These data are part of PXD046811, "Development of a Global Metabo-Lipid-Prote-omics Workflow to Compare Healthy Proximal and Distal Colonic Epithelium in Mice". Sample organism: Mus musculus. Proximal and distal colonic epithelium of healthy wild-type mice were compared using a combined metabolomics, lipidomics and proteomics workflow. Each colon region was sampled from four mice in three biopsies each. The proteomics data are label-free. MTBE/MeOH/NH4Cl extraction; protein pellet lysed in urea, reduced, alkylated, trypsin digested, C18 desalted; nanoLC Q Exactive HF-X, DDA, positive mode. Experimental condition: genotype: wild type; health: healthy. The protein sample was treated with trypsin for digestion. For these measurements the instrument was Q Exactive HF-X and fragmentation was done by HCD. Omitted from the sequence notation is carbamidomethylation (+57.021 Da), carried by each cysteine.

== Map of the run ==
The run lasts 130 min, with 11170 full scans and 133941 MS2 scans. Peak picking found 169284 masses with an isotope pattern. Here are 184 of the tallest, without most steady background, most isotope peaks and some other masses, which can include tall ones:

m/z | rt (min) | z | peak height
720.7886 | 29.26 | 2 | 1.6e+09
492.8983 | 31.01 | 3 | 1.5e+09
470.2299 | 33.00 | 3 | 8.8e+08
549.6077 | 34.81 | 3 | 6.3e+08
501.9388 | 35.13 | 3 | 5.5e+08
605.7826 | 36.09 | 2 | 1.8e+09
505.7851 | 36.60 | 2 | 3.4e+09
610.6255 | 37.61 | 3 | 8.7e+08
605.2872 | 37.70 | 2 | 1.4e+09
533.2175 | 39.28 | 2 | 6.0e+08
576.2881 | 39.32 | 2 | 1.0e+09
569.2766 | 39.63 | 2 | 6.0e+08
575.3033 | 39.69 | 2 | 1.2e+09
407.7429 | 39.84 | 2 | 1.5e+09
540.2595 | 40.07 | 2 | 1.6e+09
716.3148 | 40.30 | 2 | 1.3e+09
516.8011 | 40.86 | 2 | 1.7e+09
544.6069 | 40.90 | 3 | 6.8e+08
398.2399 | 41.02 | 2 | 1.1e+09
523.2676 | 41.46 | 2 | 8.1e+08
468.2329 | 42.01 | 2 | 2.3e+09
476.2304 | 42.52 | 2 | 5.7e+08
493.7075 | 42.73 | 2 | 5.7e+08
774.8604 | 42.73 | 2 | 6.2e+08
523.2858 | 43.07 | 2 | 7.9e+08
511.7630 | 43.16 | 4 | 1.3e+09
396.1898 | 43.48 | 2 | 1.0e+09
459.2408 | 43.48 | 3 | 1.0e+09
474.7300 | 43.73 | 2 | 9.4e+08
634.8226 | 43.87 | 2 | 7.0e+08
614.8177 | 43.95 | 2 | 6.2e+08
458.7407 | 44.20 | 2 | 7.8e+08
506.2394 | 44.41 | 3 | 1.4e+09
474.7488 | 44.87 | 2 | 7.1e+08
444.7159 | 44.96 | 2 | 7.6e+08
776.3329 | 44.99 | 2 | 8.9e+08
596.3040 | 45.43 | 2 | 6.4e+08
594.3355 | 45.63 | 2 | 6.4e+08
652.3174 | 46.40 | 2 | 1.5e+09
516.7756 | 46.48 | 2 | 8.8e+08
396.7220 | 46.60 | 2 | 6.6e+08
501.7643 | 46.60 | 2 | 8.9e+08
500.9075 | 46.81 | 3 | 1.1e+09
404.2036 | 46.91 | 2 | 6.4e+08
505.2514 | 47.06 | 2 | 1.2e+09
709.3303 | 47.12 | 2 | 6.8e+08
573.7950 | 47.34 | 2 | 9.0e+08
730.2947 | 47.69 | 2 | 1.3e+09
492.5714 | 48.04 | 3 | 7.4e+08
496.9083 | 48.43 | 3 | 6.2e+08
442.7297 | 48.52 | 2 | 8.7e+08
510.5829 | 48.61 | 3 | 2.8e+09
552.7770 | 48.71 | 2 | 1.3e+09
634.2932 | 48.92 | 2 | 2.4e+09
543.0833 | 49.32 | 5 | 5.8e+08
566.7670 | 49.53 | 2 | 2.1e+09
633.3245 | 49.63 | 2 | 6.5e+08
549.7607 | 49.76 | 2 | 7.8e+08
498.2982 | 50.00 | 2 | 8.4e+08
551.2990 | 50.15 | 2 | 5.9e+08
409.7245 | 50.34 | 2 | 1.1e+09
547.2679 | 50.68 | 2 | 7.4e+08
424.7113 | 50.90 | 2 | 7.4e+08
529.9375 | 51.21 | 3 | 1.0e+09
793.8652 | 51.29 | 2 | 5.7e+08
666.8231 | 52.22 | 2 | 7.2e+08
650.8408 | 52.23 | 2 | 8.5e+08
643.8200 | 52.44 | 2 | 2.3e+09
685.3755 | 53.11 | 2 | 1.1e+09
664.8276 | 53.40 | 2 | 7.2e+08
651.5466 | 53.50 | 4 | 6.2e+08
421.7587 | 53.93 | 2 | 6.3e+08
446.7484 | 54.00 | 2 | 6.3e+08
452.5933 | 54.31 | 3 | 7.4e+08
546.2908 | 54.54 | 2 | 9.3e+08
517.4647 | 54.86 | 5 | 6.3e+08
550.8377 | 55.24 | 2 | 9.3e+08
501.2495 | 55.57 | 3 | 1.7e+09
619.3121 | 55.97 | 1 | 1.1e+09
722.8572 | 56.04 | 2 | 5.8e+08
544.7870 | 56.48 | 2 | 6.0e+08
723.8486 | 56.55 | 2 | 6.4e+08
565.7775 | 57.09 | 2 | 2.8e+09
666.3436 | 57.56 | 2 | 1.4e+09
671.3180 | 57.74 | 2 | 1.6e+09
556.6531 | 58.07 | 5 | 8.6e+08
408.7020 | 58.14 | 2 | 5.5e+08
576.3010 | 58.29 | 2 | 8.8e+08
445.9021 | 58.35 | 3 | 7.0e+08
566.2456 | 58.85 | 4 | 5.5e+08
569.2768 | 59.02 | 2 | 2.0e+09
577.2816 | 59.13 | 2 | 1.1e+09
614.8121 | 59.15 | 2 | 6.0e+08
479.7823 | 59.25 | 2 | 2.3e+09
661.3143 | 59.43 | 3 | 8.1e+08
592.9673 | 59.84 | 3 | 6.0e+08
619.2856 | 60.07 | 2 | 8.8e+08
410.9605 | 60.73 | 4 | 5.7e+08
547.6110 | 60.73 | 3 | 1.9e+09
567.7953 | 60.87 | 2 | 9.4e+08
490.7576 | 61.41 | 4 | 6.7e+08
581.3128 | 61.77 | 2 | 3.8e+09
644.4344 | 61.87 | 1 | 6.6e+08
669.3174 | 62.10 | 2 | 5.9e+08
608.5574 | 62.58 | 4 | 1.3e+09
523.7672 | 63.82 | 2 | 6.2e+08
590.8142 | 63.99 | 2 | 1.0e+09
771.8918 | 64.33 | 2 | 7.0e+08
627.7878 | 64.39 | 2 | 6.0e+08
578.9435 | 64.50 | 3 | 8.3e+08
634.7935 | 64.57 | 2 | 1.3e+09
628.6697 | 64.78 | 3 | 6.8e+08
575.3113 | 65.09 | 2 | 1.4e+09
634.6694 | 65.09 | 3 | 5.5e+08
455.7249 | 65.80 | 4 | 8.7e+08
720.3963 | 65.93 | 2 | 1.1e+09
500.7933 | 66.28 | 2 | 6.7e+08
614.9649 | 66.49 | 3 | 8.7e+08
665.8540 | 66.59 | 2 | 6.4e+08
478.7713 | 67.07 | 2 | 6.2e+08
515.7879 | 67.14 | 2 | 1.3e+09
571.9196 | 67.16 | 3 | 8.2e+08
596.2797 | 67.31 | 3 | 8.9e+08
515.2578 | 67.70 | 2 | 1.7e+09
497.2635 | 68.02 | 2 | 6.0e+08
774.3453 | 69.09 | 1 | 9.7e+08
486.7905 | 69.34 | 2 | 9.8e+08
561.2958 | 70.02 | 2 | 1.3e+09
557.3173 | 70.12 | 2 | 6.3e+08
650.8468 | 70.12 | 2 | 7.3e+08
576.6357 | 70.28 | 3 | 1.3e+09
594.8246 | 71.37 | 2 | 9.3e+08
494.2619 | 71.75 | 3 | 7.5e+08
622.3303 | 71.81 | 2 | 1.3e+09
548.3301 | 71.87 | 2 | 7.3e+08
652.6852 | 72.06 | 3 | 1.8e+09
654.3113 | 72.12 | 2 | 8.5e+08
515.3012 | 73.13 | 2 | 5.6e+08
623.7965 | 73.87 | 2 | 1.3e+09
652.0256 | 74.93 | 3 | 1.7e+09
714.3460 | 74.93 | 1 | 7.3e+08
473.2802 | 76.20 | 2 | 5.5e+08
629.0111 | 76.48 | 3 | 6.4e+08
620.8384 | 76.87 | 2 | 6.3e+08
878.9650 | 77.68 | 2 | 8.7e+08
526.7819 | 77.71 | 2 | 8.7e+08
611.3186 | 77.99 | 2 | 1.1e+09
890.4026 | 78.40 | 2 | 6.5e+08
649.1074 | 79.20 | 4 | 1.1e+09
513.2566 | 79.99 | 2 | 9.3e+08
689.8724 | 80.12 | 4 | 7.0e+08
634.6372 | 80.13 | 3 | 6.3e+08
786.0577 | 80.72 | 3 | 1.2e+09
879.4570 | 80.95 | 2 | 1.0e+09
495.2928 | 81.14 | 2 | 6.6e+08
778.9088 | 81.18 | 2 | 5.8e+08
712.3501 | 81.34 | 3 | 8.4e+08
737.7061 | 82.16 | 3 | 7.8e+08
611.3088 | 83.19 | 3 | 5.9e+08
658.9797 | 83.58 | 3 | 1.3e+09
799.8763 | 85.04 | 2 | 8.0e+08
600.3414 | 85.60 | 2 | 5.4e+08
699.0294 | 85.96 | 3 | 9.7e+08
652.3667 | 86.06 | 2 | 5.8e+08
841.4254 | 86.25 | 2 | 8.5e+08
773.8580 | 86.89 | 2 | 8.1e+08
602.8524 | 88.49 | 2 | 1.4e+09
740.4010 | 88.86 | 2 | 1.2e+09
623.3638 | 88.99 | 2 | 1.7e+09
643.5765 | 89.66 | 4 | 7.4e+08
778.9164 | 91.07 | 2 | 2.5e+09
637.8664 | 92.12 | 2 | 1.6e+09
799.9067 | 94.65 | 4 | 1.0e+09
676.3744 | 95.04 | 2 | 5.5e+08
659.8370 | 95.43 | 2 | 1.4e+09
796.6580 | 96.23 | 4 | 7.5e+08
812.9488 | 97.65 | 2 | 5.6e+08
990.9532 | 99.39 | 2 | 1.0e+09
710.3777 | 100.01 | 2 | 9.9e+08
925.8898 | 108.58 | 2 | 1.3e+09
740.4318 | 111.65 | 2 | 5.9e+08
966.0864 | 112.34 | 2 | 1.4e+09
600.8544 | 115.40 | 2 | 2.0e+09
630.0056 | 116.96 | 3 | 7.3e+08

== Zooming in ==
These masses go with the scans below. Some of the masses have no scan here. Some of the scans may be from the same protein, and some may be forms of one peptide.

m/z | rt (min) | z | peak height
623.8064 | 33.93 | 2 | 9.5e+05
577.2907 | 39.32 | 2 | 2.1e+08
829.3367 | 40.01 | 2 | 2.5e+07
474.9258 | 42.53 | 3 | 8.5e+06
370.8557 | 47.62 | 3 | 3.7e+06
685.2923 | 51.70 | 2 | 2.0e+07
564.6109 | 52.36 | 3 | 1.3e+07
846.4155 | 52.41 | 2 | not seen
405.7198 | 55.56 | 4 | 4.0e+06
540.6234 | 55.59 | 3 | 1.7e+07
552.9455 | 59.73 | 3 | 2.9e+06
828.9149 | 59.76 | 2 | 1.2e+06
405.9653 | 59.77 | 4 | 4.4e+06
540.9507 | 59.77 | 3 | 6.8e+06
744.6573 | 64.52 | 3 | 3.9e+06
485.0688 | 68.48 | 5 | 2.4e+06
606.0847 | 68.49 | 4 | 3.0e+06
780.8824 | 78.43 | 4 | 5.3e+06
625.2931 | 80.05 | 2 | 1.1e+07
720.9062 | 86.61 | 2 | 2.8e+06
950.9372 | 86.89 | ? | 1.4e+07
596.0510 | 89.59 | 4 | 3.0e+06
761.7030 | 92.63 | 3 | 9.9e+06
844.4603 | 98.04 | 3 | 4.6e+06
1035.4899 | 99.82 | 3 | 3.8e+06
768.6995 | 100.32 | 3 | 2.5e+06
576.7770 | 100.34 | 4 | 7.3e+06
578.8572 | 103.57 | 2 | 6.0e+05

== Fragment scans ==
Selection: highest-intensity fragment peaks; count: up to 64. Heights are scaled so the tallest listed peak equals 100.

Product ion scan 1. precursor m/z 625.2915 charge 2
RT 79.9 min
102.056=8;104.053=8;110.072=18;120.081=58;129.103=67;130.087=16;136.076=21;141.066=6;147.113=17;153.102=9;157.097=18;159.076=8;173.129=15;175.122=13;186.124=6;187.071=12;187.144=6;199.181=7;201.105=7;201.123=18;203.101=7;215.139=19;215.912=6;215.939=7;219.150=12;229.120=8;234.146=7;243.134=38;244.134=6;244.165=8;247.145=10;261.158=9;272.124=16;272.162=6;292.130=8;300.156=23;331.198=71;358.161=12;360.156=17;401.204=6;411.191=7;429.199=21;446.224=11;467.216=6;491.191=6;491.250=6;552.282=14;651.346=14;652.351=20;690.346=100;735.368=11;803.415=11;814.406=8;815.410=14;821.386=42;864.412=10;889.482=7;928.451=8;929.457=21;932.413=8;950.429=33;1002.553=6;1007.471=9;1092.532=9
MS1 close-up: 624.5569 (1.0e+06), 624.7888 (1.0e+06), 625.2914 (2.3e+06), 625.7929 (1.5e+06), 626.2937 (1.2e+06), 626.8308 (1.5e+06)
Labelled peaks:
147.113 y1
234.146 y2
331.198 y3
446.224 y4
690.346 y6
821.386 y7
950.429 y8
187.071 b2
300.156 b3
429.199 b4
129.103 y1-H2O
130.087 y1-NH3
932.413 y8-H2O
159.076 a2
272.162 a3
401.204 a4
201.123 DI-CO internal
215.139 IE-CO internal
229.120 DI internal
243.134 IE internal
358.161 DIE internal
360.156 PFD internal
102.056 imm. E
104.053 imm. M
120.081 imm. F
Sequence: ADIEMPFDPSK (confidence 0.99)

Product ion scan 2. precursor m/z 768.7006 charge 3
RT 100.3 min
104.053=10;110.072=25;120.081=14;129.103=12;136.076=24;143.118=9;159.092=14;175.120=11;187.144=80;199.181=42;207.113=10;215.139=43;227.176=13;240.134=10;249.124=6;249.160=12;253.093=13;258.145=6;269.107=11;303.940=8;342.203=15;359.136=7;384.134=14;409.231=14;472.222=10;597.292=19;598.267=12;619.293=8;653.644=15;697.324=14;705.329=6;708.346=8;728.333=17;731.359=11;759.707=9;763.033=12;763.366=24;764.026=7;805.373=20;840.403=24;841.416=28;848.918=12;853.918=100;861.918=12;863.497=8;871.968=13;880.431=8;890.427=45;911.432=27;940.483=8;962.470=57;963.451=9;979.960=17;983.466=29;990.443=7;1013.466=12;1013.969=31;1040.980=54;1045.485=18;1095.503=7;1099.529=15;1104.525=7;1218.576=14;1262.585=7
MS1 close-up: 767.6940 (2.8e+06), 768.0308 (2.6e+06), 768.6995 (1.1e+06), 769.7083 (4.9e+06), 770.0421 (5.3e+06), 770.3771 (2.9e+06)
Labelled peaks:
175.120 y1
1104.525 y9
853.918 y14 2+
911.432 y15 2+
979.960 y16 2+
653.644 y16 3+
1045.485 y17 2+
697.324 y17 3+
215.139 b2
598.267 b5
963.451 b16 2+
990.443 y8-NH3
187.144 a2
763.033 parent-NH3 3+
384.134 MHD internal
104.053 imm. M
110.072 imm. H
120.081 imm. F
136.076 imm. Y
763.366 parent-NH3 3+ isotope
Sequence: TIMHDPFAMRPFFGYNFGR (confidence 0.90)

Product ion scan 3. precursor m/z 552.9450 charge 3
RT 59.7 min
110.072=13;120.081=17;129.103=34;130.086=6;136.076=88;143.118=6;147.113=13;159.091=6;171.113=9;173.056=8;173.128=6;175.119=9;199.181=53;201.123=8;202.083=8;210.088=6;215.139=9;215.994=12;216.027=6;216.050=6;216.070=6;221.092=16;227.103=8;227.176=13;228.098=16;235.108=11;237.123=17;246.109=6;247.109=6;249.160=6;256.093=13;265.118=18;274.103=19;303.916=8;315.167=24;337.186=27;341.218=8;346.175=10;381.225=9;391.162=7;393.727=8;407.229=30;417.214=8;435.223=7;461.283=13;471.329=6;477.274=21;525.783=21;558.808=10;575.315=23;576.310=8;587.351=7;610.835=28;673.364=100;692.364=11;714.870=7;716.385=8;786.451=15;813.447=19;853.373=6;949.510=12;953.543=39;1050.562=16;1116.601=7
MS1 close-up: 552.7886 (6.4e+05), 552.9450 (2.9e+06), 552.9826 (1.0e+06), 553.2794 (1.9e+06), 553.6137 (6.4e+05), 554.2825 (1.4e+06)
Labelled peaks:
175.119 y1
461.283 y4
576.310 y5
673.364 y6
337.186 y6 2+
786.451 y7
393.727 y7 2+
949.510 y8
1050.562 y9
525.783 y9 2+
575.315 y10 2+
610.835 y11 2+
692.364 y12 2+
173.056 b2
274.103 b3
256.093 b3-H2O
853.373 b8-H2O
246.109 a3
143.118 AV-CO internal
171.113 AV internal
173.128 VT-CO internal
201.123 VT internal
235.108 YA internal
237.123 TY-CO internal
247.109 TY-H2O internal
265.118 TY internal
435.223 TYAV internal
477.274 VTYI internal
136.076 imm. Y
Sequence: DGTYAVTYIPDKTGR (confidence 0.99)

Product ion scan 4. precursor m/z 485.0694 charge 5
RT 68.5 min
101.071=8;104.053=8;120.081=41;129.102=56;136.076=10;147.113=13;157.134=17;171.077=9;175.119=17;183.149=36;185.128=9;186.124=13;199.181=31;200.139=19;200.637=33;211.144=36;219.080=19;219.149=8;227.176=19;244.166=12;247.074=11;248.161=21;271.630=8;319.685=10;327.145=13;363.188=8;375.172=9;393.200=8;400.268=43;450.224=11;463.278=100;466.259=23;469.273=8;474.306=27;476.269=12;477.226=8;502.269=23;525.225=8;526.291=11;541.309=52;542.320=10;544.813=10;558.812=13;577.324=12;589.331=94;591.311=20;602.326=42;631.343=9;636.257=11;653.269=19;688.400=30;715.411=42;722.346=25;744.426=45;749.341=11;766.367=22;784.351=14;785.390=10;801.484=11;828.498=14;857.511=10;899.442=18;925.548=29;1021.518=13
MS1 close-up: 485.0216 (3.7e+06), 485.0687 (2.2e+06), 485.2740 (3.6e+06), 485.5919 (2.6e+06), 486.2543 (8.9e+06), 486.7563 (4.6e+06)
Labelled peaks:
147.113 y1
248.161 y2
363.188 y3
476.269 y4
577.324 y5
1021.518 y9
502.269 b11 2+
558.812 b12 2+
129.102 y1-H2O
211.144 b2-NH3
120.081 imm. F
Sequence: VKAHGPGLEGGLVGKPAEFTIDTK (confidence 0.90)
Probable co-eluting peptide: QHQMQLVDSIVR (3+), giving y1 175.119, y4 474.306, b4 525.225, y5 589.331, y6 688.400, b6 766.367, y7 801.484

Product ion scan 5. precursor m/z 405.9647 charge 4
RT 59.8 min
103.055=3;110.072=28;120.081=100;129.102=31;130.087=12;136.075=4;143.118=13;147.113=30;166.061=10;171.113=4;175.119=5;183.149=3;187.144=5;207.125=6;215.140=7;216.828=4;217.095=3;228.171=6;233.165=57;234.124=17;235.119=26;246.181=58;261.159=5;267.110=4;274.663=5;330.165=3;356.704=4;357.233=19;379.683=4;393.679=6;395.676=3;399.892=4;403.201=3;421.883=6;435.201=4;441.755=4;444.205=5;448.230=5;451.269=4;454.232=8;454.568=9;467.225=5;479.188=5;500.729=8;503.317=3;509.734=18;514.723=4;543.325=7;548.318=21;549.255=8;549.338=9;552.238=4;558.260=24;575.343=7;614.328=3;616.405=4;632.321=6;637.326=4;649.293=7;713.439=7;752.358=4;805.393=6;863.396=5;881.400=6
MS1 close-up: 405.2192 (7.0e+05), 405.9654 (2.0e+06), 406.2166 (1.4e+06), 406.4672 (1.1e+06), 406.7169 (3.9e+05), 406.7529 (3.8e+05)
Labelled peaks:
147.113 y1
246.181 y2
575.343 y5
356.704 y6 2+
441.755 y8 2+
632.321 y11 2+
421.883 y11 3+
454.232 y12 3+
261.159 b2
129.102 y1-H2O
130.087 y1-NH3
228.171 y2-H2O
233.165 a2
143.118 GI-CO internal
171.113 GI internal
187.144 TI-CO internal
207.125 PH-CO internal
215.140 TI internal
235.119 PH internal
267.110 HE internal
330.165 TID internal
467.225 HTID internal
479.188 PHEN(deam) internal
649.293 PHEN(deam)GI internal
110.072 imm. H
120.081 imm. F
454.568 y12 3+ isotope
Sequence: FIPHEN(deam)GIHTIDVK (confidence 0.95)

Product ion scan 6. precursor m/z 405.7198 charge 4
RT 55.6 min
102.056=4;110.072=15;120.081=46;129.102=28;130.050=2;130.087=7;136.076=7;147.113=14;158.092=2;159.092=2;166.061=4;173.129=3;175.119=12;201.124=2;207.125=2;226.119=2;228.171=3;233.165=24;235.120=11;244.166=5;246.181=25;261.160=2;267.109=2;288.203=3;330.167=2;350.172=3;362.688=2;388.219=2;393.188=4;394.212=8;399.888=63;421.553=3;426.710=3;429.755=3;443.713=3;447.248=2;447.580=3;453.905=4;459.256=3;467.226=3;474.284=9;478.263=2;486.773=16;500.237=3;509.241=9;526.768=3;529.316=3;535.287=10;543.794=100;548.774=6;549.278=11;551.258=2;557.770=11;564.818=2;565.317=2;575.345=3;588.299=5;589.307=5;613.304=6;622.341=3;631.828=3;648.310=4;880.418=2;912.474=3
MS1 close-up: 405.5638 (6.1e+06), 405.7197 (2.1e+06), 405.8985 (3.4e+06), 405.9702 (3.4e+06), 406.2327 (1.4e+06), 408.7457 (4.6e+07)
Against scan 5, the neutral mass is about 0.98 Da lighter. The peaks in common include scan 5's b2, y1, y2 and y5. Moved by the same mass, divided by the ion's charge: scan 5's y11 2+ to 631.828, y11 3+ to 421.553, y12 3+ to 453.905.
Labelled peaks:
147.113 y1
246.181 y2
575.345 y5
631.828 y11 2+
421.553 y11 3+
453.905 y12 3+
261.160 b2
129.102 y1-H2O
130.087 y1-NH3
228.171 y2-H2O
233.165 a2
330.167 TID internal
467.226 HTID internal
648.310 PHENGI internal
102.056 imm. E
110.072 imm. H
120.081 imm. F
Sequence: FIPHENGIHTIDVK (confidence 0.90)
Probable co-eluting peptide: FKVPGVEASGPK (3+), giving y2 244.166, y4 388.219, y5 459.256, b5 529.316, y6 588.299

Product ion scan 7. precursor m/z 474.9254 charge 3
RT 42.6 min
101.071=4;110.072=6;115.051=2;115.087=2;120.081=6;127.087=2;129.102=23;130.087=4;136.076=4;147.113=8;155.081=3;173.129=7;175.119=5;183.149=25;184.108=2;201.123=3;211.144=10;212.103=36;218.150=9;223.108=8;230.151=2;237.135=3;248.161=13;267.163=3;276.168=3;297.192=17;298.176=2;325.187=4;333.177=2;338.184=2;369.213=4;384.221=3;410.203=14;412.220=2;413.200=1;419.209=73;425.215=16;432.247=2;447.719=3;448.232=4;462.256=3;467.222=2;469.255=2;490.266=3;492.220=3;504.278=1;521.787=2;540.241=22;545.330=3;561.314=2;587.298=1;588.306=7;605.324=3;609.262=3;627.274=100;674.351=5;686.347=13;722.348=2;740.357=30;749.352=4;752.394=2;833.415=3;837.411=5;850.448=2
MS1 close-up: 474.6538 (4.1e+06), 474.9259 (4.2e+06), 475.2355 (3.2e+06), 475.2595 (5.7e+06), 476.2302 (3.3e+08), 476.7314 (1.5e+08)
Labelled peaks:
147.113 y1
248.161 y2
462.256 y4
369.213 y6 2+
686.347 b6
833.415 b7
588.306 b10 2+
129.102 y1-H2O
130.087 y1-NH3
230.151 y2-H2O
127.087 b2-NH3 2+
521.787 b9-H2O 2+
120.081 imm. F
Sequence: IRETADFKVDTK (confidence 0.90)

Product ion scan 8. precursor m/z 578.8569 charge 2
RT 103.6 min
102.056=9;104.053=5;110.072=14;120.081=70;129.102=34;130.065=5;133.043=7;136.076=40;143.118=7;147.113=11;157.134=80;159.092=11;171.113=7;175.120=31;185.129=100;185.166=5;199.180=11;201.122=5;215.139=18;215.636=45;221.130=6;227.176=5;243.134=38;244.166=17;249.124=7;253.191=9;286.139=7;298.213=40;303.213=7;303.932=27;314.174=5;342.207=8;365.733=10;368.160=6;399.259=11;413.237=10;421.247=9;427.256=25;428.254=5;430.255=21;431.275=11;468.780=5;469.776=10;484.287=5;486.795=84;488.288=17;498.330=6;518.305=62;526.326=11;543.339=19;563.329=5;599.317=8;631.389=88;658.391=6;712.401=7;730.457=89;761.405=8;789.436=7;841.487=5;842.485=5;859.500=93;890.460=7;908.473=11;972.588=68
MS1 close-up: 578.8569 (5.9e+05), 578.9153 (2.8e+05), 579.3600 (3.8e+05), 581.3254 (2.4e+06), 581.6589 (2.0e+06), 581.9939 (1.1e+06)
Labelled peaks:
175.120 y1
303.213 y2
431.275 y3
518.305 y4
631.389 y5
730.457 y6
365.733 y6 2+
859.500 y7
430.255 y7 2+
972.588 y8
486.795 y8 2+
543.339 y9 2+
185.129 b2
298.213 b3
427.256 b4
526.326 b5
841.487 y7-H2O
842.485 y7-NH3
421.247 y7-H2O 2+
157.134 a2
399.259 a4
498.330 a5
199.180 LL-CO internal
201.122 LS internal
215.139 LE-CO internal
227.176 LL internal
243.134 LE internal
428.254 VLSQ internal
102.056 imm. E
Sequence: ALLEVLSQKR (confidence 0.99)

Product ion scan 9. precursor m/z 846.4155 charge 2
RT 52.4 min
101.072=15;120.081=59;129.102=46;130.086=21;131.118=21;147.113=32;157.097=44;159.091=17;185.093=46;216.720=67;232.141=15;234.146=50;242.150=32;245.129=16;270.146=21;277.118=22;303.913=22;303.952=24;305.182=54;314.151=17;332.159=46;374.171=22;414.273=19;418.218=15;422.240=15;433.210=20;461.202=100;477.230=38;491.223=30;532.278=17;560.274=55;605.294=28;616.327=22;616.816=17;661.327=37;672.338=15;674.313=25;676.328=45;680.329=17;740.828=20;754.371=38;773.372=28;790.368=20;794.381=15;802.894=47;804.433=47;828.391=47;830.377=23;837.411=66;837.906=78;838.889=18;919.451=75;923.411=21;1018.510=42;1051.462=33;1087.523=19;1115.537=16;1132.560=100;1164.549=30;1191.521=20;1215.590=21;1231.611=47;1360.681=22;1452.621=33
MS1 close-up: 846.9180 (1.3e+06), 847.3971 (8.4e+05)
Labelled peaks:
147.113 y1
234.146 y2
305.182 y3
477.230 y5
605.294 y6
676.328 y7
804.433 y8
919.451 y9
1018.510 y10
1132.560 y11
1231.611 y12
616.327 y12 2+
1360.681 y13
754.371 y14 2+
802.894 y15 2+
185.093 b2
332.159 b3
461.202 b4
560.274 b5
674.313 b6
773.372 b7
1087.523 b10
1215.590 b11
129.102 y1-H2O
130.086 y1-NH3
1115.537 y11-NH3
672.338 y13-NH3 2+
794.381 y15-NH3 2+
314.151 b3-H2O
157.097 a2
433.210 a4
532.278 a5
837.411 parent-H2O 2+
837.906 parent-NH3 2+
245.129 PF internal
277.118 FE internal
374.171 PFE internal
101.072 imm. Q
120.081 imm. F
Sequence: SPFEVNVDKAQGDASK (confidence 0.99)

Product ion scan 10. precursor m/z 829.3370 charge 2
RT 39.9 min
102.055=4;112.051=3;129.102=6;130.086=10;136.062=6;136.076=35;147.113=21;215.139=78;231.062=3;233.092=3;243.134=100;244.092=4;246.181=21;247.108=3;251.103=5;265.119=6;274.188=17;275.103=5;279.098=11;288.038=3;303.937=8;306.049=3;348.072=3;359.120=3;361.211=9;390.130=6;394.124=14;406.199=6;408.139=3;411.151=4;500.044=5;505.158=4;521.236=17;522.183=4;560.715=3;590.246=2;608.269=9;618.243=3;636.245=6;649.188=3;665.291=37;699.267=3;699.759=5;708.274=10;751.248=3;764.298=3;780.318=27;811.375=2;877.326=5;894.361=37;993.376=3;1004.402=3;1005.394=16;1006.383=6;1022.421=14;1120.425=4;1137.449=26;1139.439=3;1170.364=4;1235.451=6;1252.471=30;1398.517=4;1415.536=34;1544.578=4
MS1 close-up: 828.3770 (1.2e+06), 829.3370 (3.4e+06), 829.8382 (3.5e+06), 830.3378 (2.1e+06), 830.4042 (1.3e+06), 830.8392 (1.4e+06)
Labelled peaks:
147.113 y1
246.181 y2
361.211 y3
521.236 y4
608.269 y5
665.291 y6
780.318 y7
894.361 y8
1022.421 y9
1252.471 y11
1415.536 y12
708.274 y12 2+
1544.578 y13
243.134 b2
406.199 b3
636.245 b5
993.376 b8
129.102 y1-H2O
130.086 y1-NH3
877.326 y8-NH3
1004.402 y9-H2O
1005.394 y9-NH3
560.715 y10-NH3 2+
1235.451 y11-NH3
1398.517 y12-NH3
699.267 y12-H2O 2+
699.759 y12-NH3 2+
618.243 b5-H2O
215.139 a2
231.062 DD internal
244.092 DQ internal
251.103 YD-CO internal
279.098 YD internal
359.120 DDQ internal
390.130 EYD-H2O internal
394.124 YDD internal
408.139 EYD internal
522.183 YDDQ internal
102.055 imm. E
136.076 imm. Y
Sequence: IEYDDQNDGSCDVK (confidence 0.99)

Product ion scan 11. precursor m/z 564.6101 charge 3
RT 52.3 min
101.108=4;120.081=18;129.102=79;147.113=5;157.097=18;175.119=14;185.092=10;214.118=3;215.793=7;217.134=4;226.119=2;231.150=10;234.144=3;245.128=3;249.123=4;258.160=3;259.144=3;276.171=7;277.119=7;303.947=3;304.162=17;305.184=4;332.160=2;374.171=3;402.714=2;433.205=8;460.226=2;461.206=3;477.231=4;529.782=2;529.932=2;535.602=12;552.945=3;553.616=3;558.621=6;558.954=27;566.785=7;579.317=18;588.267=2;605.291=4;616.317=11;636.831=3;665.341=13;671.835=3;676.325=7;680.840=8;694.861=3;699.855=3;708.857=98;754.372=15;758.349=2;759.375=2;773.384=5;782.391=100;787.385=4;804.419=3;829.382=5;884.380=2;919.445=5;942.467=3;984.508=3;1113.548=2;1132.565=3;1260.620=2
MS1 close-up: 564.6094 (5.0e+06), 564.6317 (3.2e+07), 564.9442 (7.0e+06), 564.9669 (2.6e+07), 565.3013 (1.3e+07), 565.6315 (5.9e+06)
Same neutral mass as scan 9, in a different charge state and at about the same time. Recurring here: scan 9's y5, y6, y7, y8, y9, y11, y12 2+ and y14 2+.
Labelled peaks:
147.113 y1
234.144 y2
305.184 y3
477.231 y5
605.291 y6
676.325 y7
804.419 y8
402.714 y8 2+
919.445 y9
460.226 y9 2+
1132.565 y11
566.785 y11 2+
616.317 y12 2+
680.840 y13 2+
754.372 y14 2+
535.602 y15 3+
185.092 b2
332.160 b3
461.206 b4
773.384 b7
129.102 y1-H2O
588.267 y6-NH3
787.385 y8-NH3
671.835 y13-H2O 2+
157.097 a2
304.162 a3
433.205 a4
374.171 PFE internal
101.108 imm. K
120.081 imm. F
Sequence: SPFEVNVDKAQGDASK (confidence 0.90)

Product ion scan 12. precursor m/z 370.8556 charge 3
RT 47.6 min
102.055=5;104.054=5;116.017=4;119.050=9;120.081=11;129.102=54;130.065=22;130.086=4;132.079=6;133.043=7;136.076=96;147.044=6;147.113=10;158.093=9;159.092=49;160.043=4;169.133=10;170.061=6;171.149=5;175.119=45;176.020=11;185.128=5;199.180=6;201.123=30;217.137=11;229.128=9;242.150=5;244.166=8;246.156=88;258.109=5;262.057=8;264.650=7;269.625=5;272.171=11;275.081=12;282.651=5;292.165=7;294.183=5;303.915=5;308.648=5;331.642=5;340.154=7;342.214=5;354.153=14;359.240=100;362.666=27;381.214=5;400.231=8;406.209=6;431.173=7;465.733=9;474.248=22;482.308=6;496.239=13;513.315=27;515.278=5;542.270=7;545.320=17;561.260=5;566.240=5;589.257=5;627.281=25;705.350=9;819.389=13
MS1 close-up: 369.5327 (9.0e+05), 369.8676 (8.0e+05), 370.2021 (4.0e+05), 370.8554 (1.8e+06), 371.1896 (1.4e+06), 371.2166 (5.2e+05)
Labelled peaks:
175.119 y1
246.156 y2
359.240 y3
545.320 y4
705.350 y5
819.389 y6
474.248 y7 2+
292.165 b2
406.209 b3
566.240 b4
158.093 y1-NH3
229.128 y2-NH3
342.214 y3-NH3
264.650 y4-NH3 2+
465.733 y7-NH3 2+
185.128 LA internal
275.081 NC internal
589.257 KNCW internal
133.043 imm. C(cam)
136.076 imm. Y
159.092 imm. W
Sequence: YKNCWLAR (confidence 0.99)

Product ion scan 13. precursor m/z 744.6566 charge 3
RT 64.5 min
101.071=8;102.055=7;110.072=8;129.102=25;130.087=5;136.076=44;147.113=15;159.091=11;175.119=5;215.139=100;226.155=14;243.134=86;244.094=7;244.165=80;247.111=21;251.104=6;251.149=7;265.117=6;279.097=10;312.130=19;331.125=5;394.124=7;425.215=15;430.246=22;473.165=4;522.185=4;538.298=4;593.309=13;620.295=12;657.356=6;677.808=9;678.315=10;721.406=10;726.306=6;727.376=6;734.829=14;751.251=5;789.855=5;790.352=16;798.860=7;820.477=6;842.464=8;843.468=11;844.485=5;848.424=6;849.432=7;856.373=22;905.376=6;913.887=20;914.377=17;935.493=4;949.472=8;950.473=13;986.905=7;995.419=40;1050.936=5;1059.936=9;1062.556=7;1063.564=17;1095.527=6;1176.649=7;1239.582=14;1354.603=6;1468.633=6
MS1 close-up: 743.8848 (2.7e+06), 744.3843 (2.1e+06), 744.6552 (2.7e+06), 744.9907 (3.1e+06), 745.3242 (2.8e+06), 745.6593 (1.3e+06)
Relative to scan 10, this peptide measures about 574.29 Da heavier. Shared peaks include that scan's b2 and y1. Shifted by that mass: that scan's y2 to 820.477 (y6 here), y3 to 935.493 (y7 here), y4 to 1095.527 (y8 here), y6 to 1239.582 (y10 here), y7 to 1354.603 (y11 here).
Labelled peaks:
147.113 y1
244.165 y2
430.246 y3
593.309 y4
721.406 y5
820.477 y6
935.493 y7
1095.527 y8
1239.582 y10
620.295 y10 2+
1354.603 y11
677.808 y11 2+
734.829 y12 2+
798.860 y13 2+
856.373 y14 2+
913.887 y15 2+
995.419 y16 2+
1059.936 y17 2+
243.134 b2
129.102 y1-H2O
130.087 y1-NH3
226.155 y2-H2O
789.855 y13-H2O 2+
790.352 y13-NH3 2+
905.376 y15-NH3 2+
986.905 y16-NH3 2+
1050.936 y17-H2O 2+
215.139 a2
244.094 DQ internal
251.104 YD-CO internal
279.097 YD internal
394.124 YDD internal
473.165 DDQN internal
522.185 YDDQ internal
101.071 imm. Q
102.055 imm. E
136.076 imm. Y
159.091 imm. W
678.315 y11 2+ isotope
Sequence: IEYDDQNDGSCDVKYWPK (confidence 0.99)

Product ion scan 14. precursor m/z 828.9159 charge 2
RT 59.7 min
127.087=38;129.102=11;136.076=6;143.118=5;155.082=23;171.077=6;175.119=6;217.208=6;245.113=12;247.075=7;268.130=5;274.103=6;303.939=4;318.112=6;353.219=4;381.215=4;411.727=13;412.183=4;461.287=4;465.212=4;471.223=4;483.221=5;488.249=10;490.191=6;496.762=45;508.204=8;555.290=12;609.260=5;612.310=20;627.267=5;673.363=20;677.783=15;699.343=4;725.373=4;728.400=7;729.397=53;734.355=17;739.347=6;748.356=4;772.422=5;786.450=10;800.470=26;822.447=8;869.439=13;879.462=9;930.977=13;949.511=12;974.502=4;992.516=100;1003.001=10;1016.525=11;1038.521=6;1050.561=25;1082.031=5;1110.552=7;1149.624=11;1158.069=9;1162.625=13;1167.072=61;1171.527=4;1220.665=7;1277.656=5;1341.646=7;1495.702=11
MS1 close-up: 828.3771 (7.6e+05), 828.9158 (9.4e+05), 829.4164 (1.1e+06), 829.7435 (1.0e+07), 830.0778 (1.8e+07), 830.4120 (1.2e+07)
Same neutral mass as scan 3, in a different charge state and at about the same time. Shared peaks include that scan's b3, y1, y4, y6, y7, y8 and y9.
Labelled peaks:
175.119 y1
461.287 y4
673.363 y6
786.450 y7
949.511 y8
1050.561 y9
1149.624 y10
1220.665 y11
274.103 b3
508.204 b5
490.191 b5-H2O
136.076 imm. Y
Sequence: DGTYAVTYIPDKTGR (confidence 0.90)

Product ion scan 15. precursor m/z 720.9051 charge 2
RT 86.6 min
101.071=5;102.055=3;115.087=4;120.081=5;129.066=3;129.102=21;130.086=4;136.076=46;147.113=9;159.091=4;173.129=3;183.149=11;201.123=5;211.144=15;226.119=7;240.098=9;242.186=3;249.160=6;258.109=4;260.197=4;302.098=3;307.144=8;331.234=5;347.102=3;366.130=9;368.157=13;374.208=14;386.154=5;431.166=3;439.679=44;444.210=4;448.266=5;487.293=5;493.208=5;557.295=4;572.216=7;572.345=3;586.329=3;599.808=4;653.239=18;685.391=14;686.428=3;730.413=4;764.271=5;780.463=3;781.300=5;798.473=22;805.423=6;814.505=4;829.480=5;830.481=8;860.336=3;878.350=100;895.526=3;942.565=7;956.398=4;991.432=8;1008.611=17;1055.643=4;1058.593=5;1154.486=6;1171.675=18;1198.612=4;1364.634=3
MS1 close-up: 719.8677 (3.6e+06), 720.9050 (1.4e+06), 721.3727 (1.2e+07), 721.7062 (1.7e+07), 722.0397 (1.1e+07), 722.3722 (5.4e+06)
Labelled peaks:
147.113 y1
260.197 y2
331.234 y3
814.505 y7
942.565 y8
1055.643 y9
258.109 b2
129.102 y1-H2O
130.086 y1-NH3
240.098 b2-H2O
368.157 b3-H2O
102.055 a1
101.071 imm. Q
Sequence: EQQLQQELLALK (confidence 0.90)
Probable co-eluting peptide: LKAGDTVIPLYIPQCGECK (3+), giving b2 242.186, y2 307.144, y4 493.208, y5 653.239, b7 685.391, y6 781.300, b8 798.473, y7 878.350, b9 895.526, y8 991.432, b10 1008.611, b11 1171.675, y11 1364.634

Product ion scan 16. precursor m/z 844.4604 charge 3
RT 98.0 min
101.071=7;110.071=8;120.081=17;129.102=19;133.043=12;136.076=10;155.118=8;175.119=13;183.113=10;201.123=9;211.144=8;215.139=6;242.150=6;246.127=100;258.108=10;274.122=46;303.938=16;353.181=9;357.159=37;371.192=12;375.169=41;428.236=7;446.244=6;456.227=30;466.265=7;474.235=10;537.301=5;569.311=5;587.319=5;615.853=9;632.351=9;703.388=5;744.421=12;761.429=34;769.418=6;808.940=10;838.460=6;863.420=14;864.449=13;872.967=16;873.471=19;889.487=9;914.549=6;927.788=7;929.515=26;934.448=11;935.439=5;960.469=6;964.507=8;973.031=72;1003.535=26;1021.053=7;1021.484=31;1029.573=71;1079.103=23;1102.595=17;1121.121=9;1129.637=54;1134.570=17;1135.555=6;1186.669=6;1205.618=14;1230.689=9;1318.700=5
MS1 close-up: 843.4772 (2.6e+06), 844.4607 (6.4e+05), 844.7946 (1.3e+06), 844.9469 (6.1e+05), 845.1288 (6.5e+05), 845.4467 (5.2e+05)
Labelled peaks:
175.119 y1
761.429 y7
889.487 y8
1003.535 y9
1102.595 y10
1230.689 y11
615.853 y11 2+
744.421 y14 2+
808.940 y15 2+
872.967 y16 2+
929.515 y17 2+
973.031 y18 2+
1029.573 y19 2+
1079.103 y20 2+
1129.637 y21 2+
274.122 b2
375.169 b3
474.235 b4
587.319 b5
864.449 y16-NH3 2+
964.507 y18-NH3 2+
1021.053 y19-NH3 2+
1121.121 y21-NH3 2+
357.159 b3-H2O
456.227 b4-H2O
569.311 b5-H2O
769.418 b7-H2O
133.043 a1
246.127 a2
446.244 a4
838.460 parent-H2O 3+
183.113 TV-H2O internal
201.123 TV internal
215.139 LT internal
242.150 LQ internal
258.108 QE internal
353.181 LQE-H2O internal
371.192 LQE internal
101.071 imm. Q
120.081 imm. F
873.471 y16 2+ isotope
Sequence: CLTVLSLQESGLKVNQPASFAIR (confidence 0.99)

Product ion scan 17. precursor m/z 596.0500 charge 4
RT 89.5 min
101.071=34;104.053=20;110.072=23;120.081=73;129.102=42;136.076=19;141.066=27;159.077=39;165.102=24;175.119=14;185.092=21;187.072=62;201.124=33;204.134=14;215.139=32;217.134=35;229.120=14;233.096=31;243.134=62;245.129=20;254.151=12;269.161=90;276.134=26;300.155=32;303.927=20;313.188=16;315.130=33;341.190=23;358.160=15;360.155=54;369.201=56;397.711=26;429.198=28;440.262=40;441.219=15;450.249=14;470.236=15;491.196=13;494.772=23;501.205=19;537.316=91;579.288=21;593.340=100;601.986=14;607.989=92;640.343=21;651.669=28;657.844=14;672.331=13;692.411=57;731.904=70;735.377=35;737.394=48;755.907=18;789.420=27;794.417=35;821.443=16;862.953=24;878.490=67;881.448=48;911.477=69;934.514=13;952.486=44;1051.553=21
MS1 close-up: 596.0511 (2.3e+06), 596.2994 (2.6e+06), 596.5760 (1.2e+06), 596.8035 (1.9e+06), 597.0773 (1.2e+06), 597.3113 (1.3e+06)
Compared with scan 1, the neutral mass is about 1131.60 Da heavier. Shared peaks include scan 1's b2, b3 and b4.
Labelled peaks:
204.134 y2
341.190 y3
470.236 y4
640.343 y6
737.394 y7
369.201 y7 2+
794.417 y8
397.711 y8 2+
881.448 y9
952.486 y10
1051.553 y11
731.904 y15 2+
789.420 y16 2+
862.953 y17 2+
911.477 y18 2+
607.989 y18 3+
651.669 y19 3+
187.072 b2
300.155 b3
429.198 b4
129.102 y1-H2O
159.077 a2
185.092 PS internal
201.124 DI-CO internal
215.139 IE-CO internal
217.134 PF-CO internal
229.120 DI internal
243.134 IE internal
245.129 PF internal
313.188 PSK internal
358.160 DIE internal
360.155 PFD internal
491.196 MPFD internal
672.331 PFDPSK internal
104.053 imm. M
110.072 imm. H
120.081 imm. F
Sequence: ADIEMPFDPSKVVASGPGLEHGK (confidence 0.99)
Probable co-eluting peptide: DAQWVGFITR (2+), giving y1 175.119, b3 315.130, y5 593.340, y6 692.411, y7 878.490

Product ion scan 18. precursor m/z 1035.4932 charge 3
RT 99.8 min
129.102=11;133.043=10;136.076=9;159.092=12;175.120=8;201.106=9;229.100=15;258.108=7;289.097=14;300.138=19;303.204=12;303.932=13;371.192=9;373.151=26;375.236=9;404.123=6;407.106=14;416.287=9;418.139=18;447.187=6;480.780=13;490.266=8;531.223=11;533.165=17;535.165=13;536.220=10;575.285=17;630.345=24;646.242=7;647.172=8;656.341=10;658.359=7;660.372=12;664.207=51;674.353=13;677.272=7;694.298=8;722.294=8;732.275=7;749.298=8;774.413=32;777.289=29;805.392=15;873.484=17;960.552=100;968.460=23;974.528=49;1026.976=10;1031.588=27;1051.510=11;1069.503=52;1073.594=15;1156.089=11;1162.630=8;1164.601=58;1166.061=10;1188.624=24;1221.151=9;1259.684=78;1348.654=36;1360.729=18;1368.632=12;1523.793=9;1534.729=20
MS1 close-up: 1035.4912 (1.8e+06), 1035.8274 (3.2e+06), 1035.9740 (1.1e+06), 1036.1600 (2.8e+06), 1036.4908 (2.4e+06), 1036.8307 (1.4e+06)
Labelled peaks:
303.204 y3
416.287 y4
960.552 y9
480.780 y9 2+
1031.588 y10
1162.630 y11
1259.684 y12
630.345 y12 2+
1360.729 y13
1523.793 y14
1164.601 y21 2+
407.106 b3
535.165 b4
664.207 b5
777.289 b6
129.102 y1-H2O
1156.089 y21-NH3 2+
749.298 a6
201.106 PM-CO internal
229.100 PM internal
258.108 QE internal
289.097 CQ internal
300.138 PMA internal
371.192 QEI internal
404.123 DCQ internal
418.139 CQE internal
447.187 PEGY internal
531.223 CQEI internal
533.165 DCQE internal
575.285 PEGYK internal
658.359 PGNYLI internal
674.353 PEGYKV internal
133.043 imm. C(cam)
136.076 imm. Y
Sequence: MDCQEIPEGYKVMYTPMAPGNYLIGVK (confidence 0.90)

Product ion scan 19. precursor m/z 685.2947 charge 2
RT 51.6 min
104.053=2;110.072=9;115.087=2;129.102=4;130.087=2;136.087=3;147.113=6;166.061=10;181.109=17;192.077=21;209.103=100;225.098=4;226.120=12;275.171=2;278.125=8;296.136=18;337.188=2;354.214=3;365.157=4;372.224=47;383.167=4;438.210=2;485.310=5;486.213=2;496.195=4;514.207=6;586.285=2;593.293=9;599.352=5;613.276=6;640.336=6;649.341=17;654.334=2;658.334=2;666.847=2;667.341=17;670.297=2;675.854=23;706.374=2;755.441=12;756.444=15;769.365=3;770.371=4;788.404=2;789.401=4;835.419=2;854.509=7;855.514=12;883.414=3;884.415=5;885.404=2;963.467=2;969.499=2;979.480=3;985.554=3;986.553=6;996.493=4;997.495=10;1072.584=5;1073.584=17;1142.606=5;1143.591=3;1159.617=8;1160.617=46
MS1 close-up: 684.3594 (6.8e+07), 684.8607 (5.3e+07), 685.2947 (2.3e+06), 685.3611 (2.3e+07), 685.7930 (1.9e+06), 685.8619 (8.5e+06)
Labelled peaks:
147.113 y1
593.293 y5
706.374 y6
835.419 y7
129.102 y1-H2O
130.087 y1-NH3
104.053 imm. M
Sequence: MDCQEIPEGYK (confidence 0.90)
Probable co-eluting peptide: AHSSMVGVNLPQK (2+), giving b2 209.103, y2 275.171, b3 296.136, y3 372.224, b4 383.167, y4 485.310, b5 514.207, y5 599.352, b6 613.276, b7 670.297, y7 755.441, b8 769.365, y8 854.509, b9 883.414, y9 985.554, b10 996.493, y10 1072.584, y11 1159.617

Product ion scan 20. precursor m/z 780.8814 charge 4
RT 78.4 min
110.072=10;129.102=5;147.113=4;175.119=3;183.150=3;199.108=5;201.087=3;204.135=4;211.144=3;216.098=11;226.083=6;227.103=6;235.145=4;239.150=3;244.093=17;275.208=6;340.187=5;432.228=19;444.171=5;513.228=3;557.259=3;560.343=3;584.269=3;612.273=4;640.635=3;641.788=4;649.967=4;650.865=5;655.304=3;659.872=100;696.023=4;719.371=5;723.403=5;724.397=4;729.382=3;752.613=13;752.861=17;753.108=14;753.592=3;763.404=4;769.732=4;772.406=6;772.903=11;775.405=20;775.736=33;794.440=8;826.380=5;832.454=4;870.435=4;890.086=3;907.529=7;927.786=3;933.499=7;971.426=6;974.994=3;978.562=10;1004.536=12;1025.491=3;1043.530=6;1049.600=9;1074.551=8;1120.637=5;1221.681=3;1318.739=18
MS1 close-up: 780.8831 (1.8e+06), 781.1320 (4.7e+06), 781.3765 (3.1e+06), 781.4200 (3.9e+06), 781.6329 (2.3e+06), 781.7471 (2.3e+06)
Labelled peaks:
147.113 y1
204.135 y2
432.228 y4
1074.551 y10
870.435 y17 2+
890.086 y26 3+
927.786 y27 3+
752.613 y29 4+
211.144 b2
340.187 b3
641.788 b12 2+
649.967 b19 3+
826.380 b24 3+
129.102 y1-H2O
183.150 a2
110.072 imm. H
752.861 y29 4+ isotope
753.108 y29 4+ 2nd isotope
Sequence: IPEINSSDMSAHVTSPSGHVTEAEIVPMGK (confidence 0.90)
Probable co-eluting peptide: AEQDIATLEQSISR (2+), giving y1 175.119, b2 201.087, b4 444.171, b5 557.259, y6 719.371, y7 832.454, y8 933.499, y9 1004.536

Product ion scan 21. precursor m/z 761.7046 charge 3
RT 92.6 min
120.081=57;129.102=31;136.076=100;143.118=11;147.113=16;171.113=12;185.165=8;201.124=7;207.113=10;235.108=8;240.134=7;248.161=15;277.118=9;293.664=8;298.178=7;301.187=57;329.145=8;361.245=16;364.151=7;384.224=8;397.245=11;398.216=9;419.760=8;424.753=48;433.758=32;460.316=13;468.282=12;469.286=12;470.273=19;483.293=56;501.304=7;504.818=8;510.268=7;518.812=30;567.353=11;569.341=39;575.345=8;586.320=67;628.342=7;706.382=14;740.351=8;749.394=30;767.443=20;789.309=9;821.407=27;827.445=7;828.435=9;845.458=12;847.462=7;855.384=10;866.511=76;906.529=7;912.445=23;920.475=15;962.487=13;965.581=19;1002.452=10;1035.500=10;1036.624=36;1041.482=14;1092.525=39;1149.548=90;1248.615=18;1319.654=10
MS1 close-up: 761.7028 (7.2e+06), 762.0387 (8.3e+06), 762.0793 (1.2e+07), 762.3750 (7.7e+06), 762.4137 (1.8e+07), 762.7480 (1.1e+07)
Labelled peaks:
147.113 y1
301.187 y3
586.320 y6
293.664 y6 2+
749.394 y7
912.445 y8
1041.482 y9
855.384 y15 2+
845.458 b8
129.102 y1-H2O
384.224 y4-H2O
240.134 b2-NH3
120.081 b2-H2O 2+
827.445 b8-H2O
828.435 b8-NH3
364.151 SFE internal
136.076 imm. Y
Sequence: QKGFLDGVYSFEYYPSTPGK (confidence 0.90)
Probable co-eluting peptide: KQNVVPTVVAVGGDVDMDVLTK (3+), giving y2 248.161, y3 361.245, y4 460.316, b4 470.273, b5 569.341, y5 575.345, y6 706.382, b7 767.443, y7 821.407, b8 866.511, y8 920.475, b9 965.581, y9 1035.500, y10 1092.525, y11 1149.548, y12 1248.615, y13 1319.654

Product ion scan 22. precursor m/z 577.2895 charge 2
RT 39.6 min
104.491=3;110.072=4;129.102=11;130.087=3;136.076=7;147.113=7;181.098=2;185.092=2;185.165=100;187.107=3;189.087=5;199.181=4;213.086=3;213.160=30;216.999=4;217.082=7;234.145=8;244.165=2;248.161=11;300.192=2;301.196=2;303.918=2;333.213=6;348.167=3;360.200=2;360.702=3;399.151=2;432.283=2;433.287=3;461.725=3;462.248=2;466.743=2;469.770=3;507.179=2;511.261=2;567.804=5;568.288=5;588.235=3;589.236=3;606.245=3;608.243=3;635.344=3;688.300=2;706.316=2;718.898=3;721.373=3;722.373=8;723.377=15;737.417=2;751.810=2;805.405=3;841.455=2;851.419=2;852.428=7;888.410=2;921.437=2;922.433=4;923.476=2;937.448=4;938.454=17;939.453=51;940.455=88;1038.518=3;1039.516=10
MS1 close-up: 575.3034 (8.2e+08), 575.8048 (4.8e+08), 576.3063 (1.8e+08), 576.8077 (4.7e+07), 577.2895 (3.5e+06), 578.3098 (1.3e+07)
Relative to scan 7, the neutral mass is about 269.19 Da lighter. The peaks in common include scan 7's y1, y2 and y4.
Labelled peaks:
147.113 y1
248.161 y2
462.248 y4
737.417 y6
923.476 y8
129.102 y1-H2O
130.087 y1-NH3
360.702 y6-NH3 2+
213.086 b2-H2O
399.151 b4-H2O
888.410 b8-H2O
568.288 parent-H2O 2+
Sequence: ETADFKVDTK (confidence 0.90)

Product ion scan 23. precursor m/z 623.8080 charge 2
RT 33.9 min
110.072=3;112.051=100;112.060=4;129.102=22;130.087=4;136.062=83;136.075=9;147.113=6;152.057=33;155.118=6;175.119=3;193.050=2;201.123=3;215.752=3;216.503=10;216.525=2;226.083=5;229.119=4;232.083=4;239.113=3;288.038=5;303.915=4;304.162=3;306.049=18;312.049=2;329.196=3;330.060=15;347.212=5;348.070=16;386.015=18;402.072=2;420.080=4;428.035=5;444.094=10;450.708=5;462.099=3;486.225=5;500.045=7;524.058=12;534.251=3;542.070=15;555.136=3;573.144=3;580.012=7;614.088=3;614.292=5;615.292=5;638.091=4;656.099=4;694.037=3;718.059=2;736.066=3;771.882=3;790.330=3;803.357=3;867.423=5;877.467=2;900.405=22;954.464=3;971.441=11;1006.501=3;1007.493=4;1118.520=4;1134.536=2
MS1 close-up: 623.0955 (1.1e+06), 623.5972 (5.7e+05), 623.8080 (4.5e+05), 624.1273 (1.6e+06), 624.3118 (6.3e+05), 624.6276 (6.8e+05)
Labelled peaks:
175.119 y1
304.162 y2
534.251 y4
803.357 y7
900.405 y8
450.708 y8 2+
971.441 y9
486.225 y9 2+
1118.520 y10
347.212 b3
329.196 b3-H2O
615.292 parent-NH3 2+
Sequence: KFAPGPDTEER (confidence 0.90)

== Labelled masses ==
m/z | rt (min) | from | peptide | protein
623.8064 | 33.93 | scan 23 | KFAPGPDTEER | Thtpa
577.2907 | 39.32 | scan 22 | ETADFKVDTK | Flnb
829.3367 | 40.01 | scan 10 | IEYDDQNDGSCDVK | Flnb
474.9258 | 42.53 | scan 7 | IRETADFKVDTK | Flnb
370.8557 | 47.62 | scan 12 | YKNCWLAR | Pck2
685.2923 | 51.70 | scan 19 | MDCQEIPEGYK | Flnb
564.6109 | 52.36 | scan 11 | SPFEVNVDKAQGDASK | Flnb
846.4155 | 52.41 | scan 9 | SPFEVNVDKAQGDASK | Flnb
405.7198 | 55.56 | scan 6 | FIPHENGIHTIDVK | Flnb
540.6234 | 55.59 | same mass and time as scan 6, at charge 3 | FIPHENGIHTIDVK | Flnb
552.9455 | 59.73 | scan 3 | DGTYAVTYIPDKTGR | Flnb
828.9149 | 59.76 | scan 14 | DGTYAVTYIPDKTGR | Flnb
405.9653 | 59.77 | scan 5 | FIPHEN(deam)GIHTIDVK | Flnb
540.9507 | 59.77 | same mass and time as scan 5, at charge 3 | FIPHEN(deam)GIHTIDVK | Flnb
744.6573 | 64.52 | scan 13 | IEYDDQNDGSCDVKYWPK | Flnb
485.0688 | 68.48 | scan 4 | VKAHGPGLEGGLVGKPAEFTIDTK | Flnb
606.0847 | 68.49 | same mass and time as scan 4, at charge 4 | VKAHGPGLEGGLVGKPAEFTIDTK | Flnb
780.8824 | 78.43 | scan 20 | IPEINSSDMSAHVTSPSGHVTEAEIVPMGK | Flnb
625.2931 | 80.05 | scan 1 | ADIEMPFDPSK | Flnb
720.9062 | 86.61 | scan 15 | EQQLQQELLALK | Hdac4
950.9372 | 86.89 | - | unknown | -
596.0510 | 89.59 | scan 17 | ADIEMPFDPSKVVASGPGLEHGK | Flnb
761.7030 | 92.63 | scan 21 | QKGFLDGVYSFEYYPSTPGK | Flnb
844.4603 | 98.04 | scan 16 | CLTVLSLQESGLKVNQPASFAIR | Flnb
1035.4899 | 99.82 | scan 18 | MDCQEIPEGYKVMYTPMAPGNYLIGVK | Flnb
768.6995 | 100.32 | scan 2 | TIMHDPFAMRPFFGYNFGR | Pck2
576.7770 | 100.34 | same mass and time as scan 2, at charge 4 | TIMHDPFAMRPFFGYNFGR | Pck2
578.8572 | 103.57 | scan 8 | ALLEVLSQKR | Flnb (or a close relative)

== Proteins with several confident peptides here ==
- Scans 1, 3, 4, 5, 6, 7, 8, 9, 10, 11, 13, 14, 16, 17, 18, 19, 20, 21 and 22: 16 peptides of Filamin-B (Flnb, Q80X90). These scans cover residues 52-61, 341-356, 469-480, 503-522, 594-611, 1043-1066, 1125-1147, 1573-1587, 2121-2150, 2289-2311, 2347-2360 and 2429-2455 of its 2602 residues. 1 of the peptides could also come from a close relative.
- Scans 2 and 12: 2 peptides of Phosphoenolpyruvate carboxykinase [GTP], mitochondrial (Pck2, Q8BH04). These scans cover residues 89-96 and 492-510 of its 640 residues.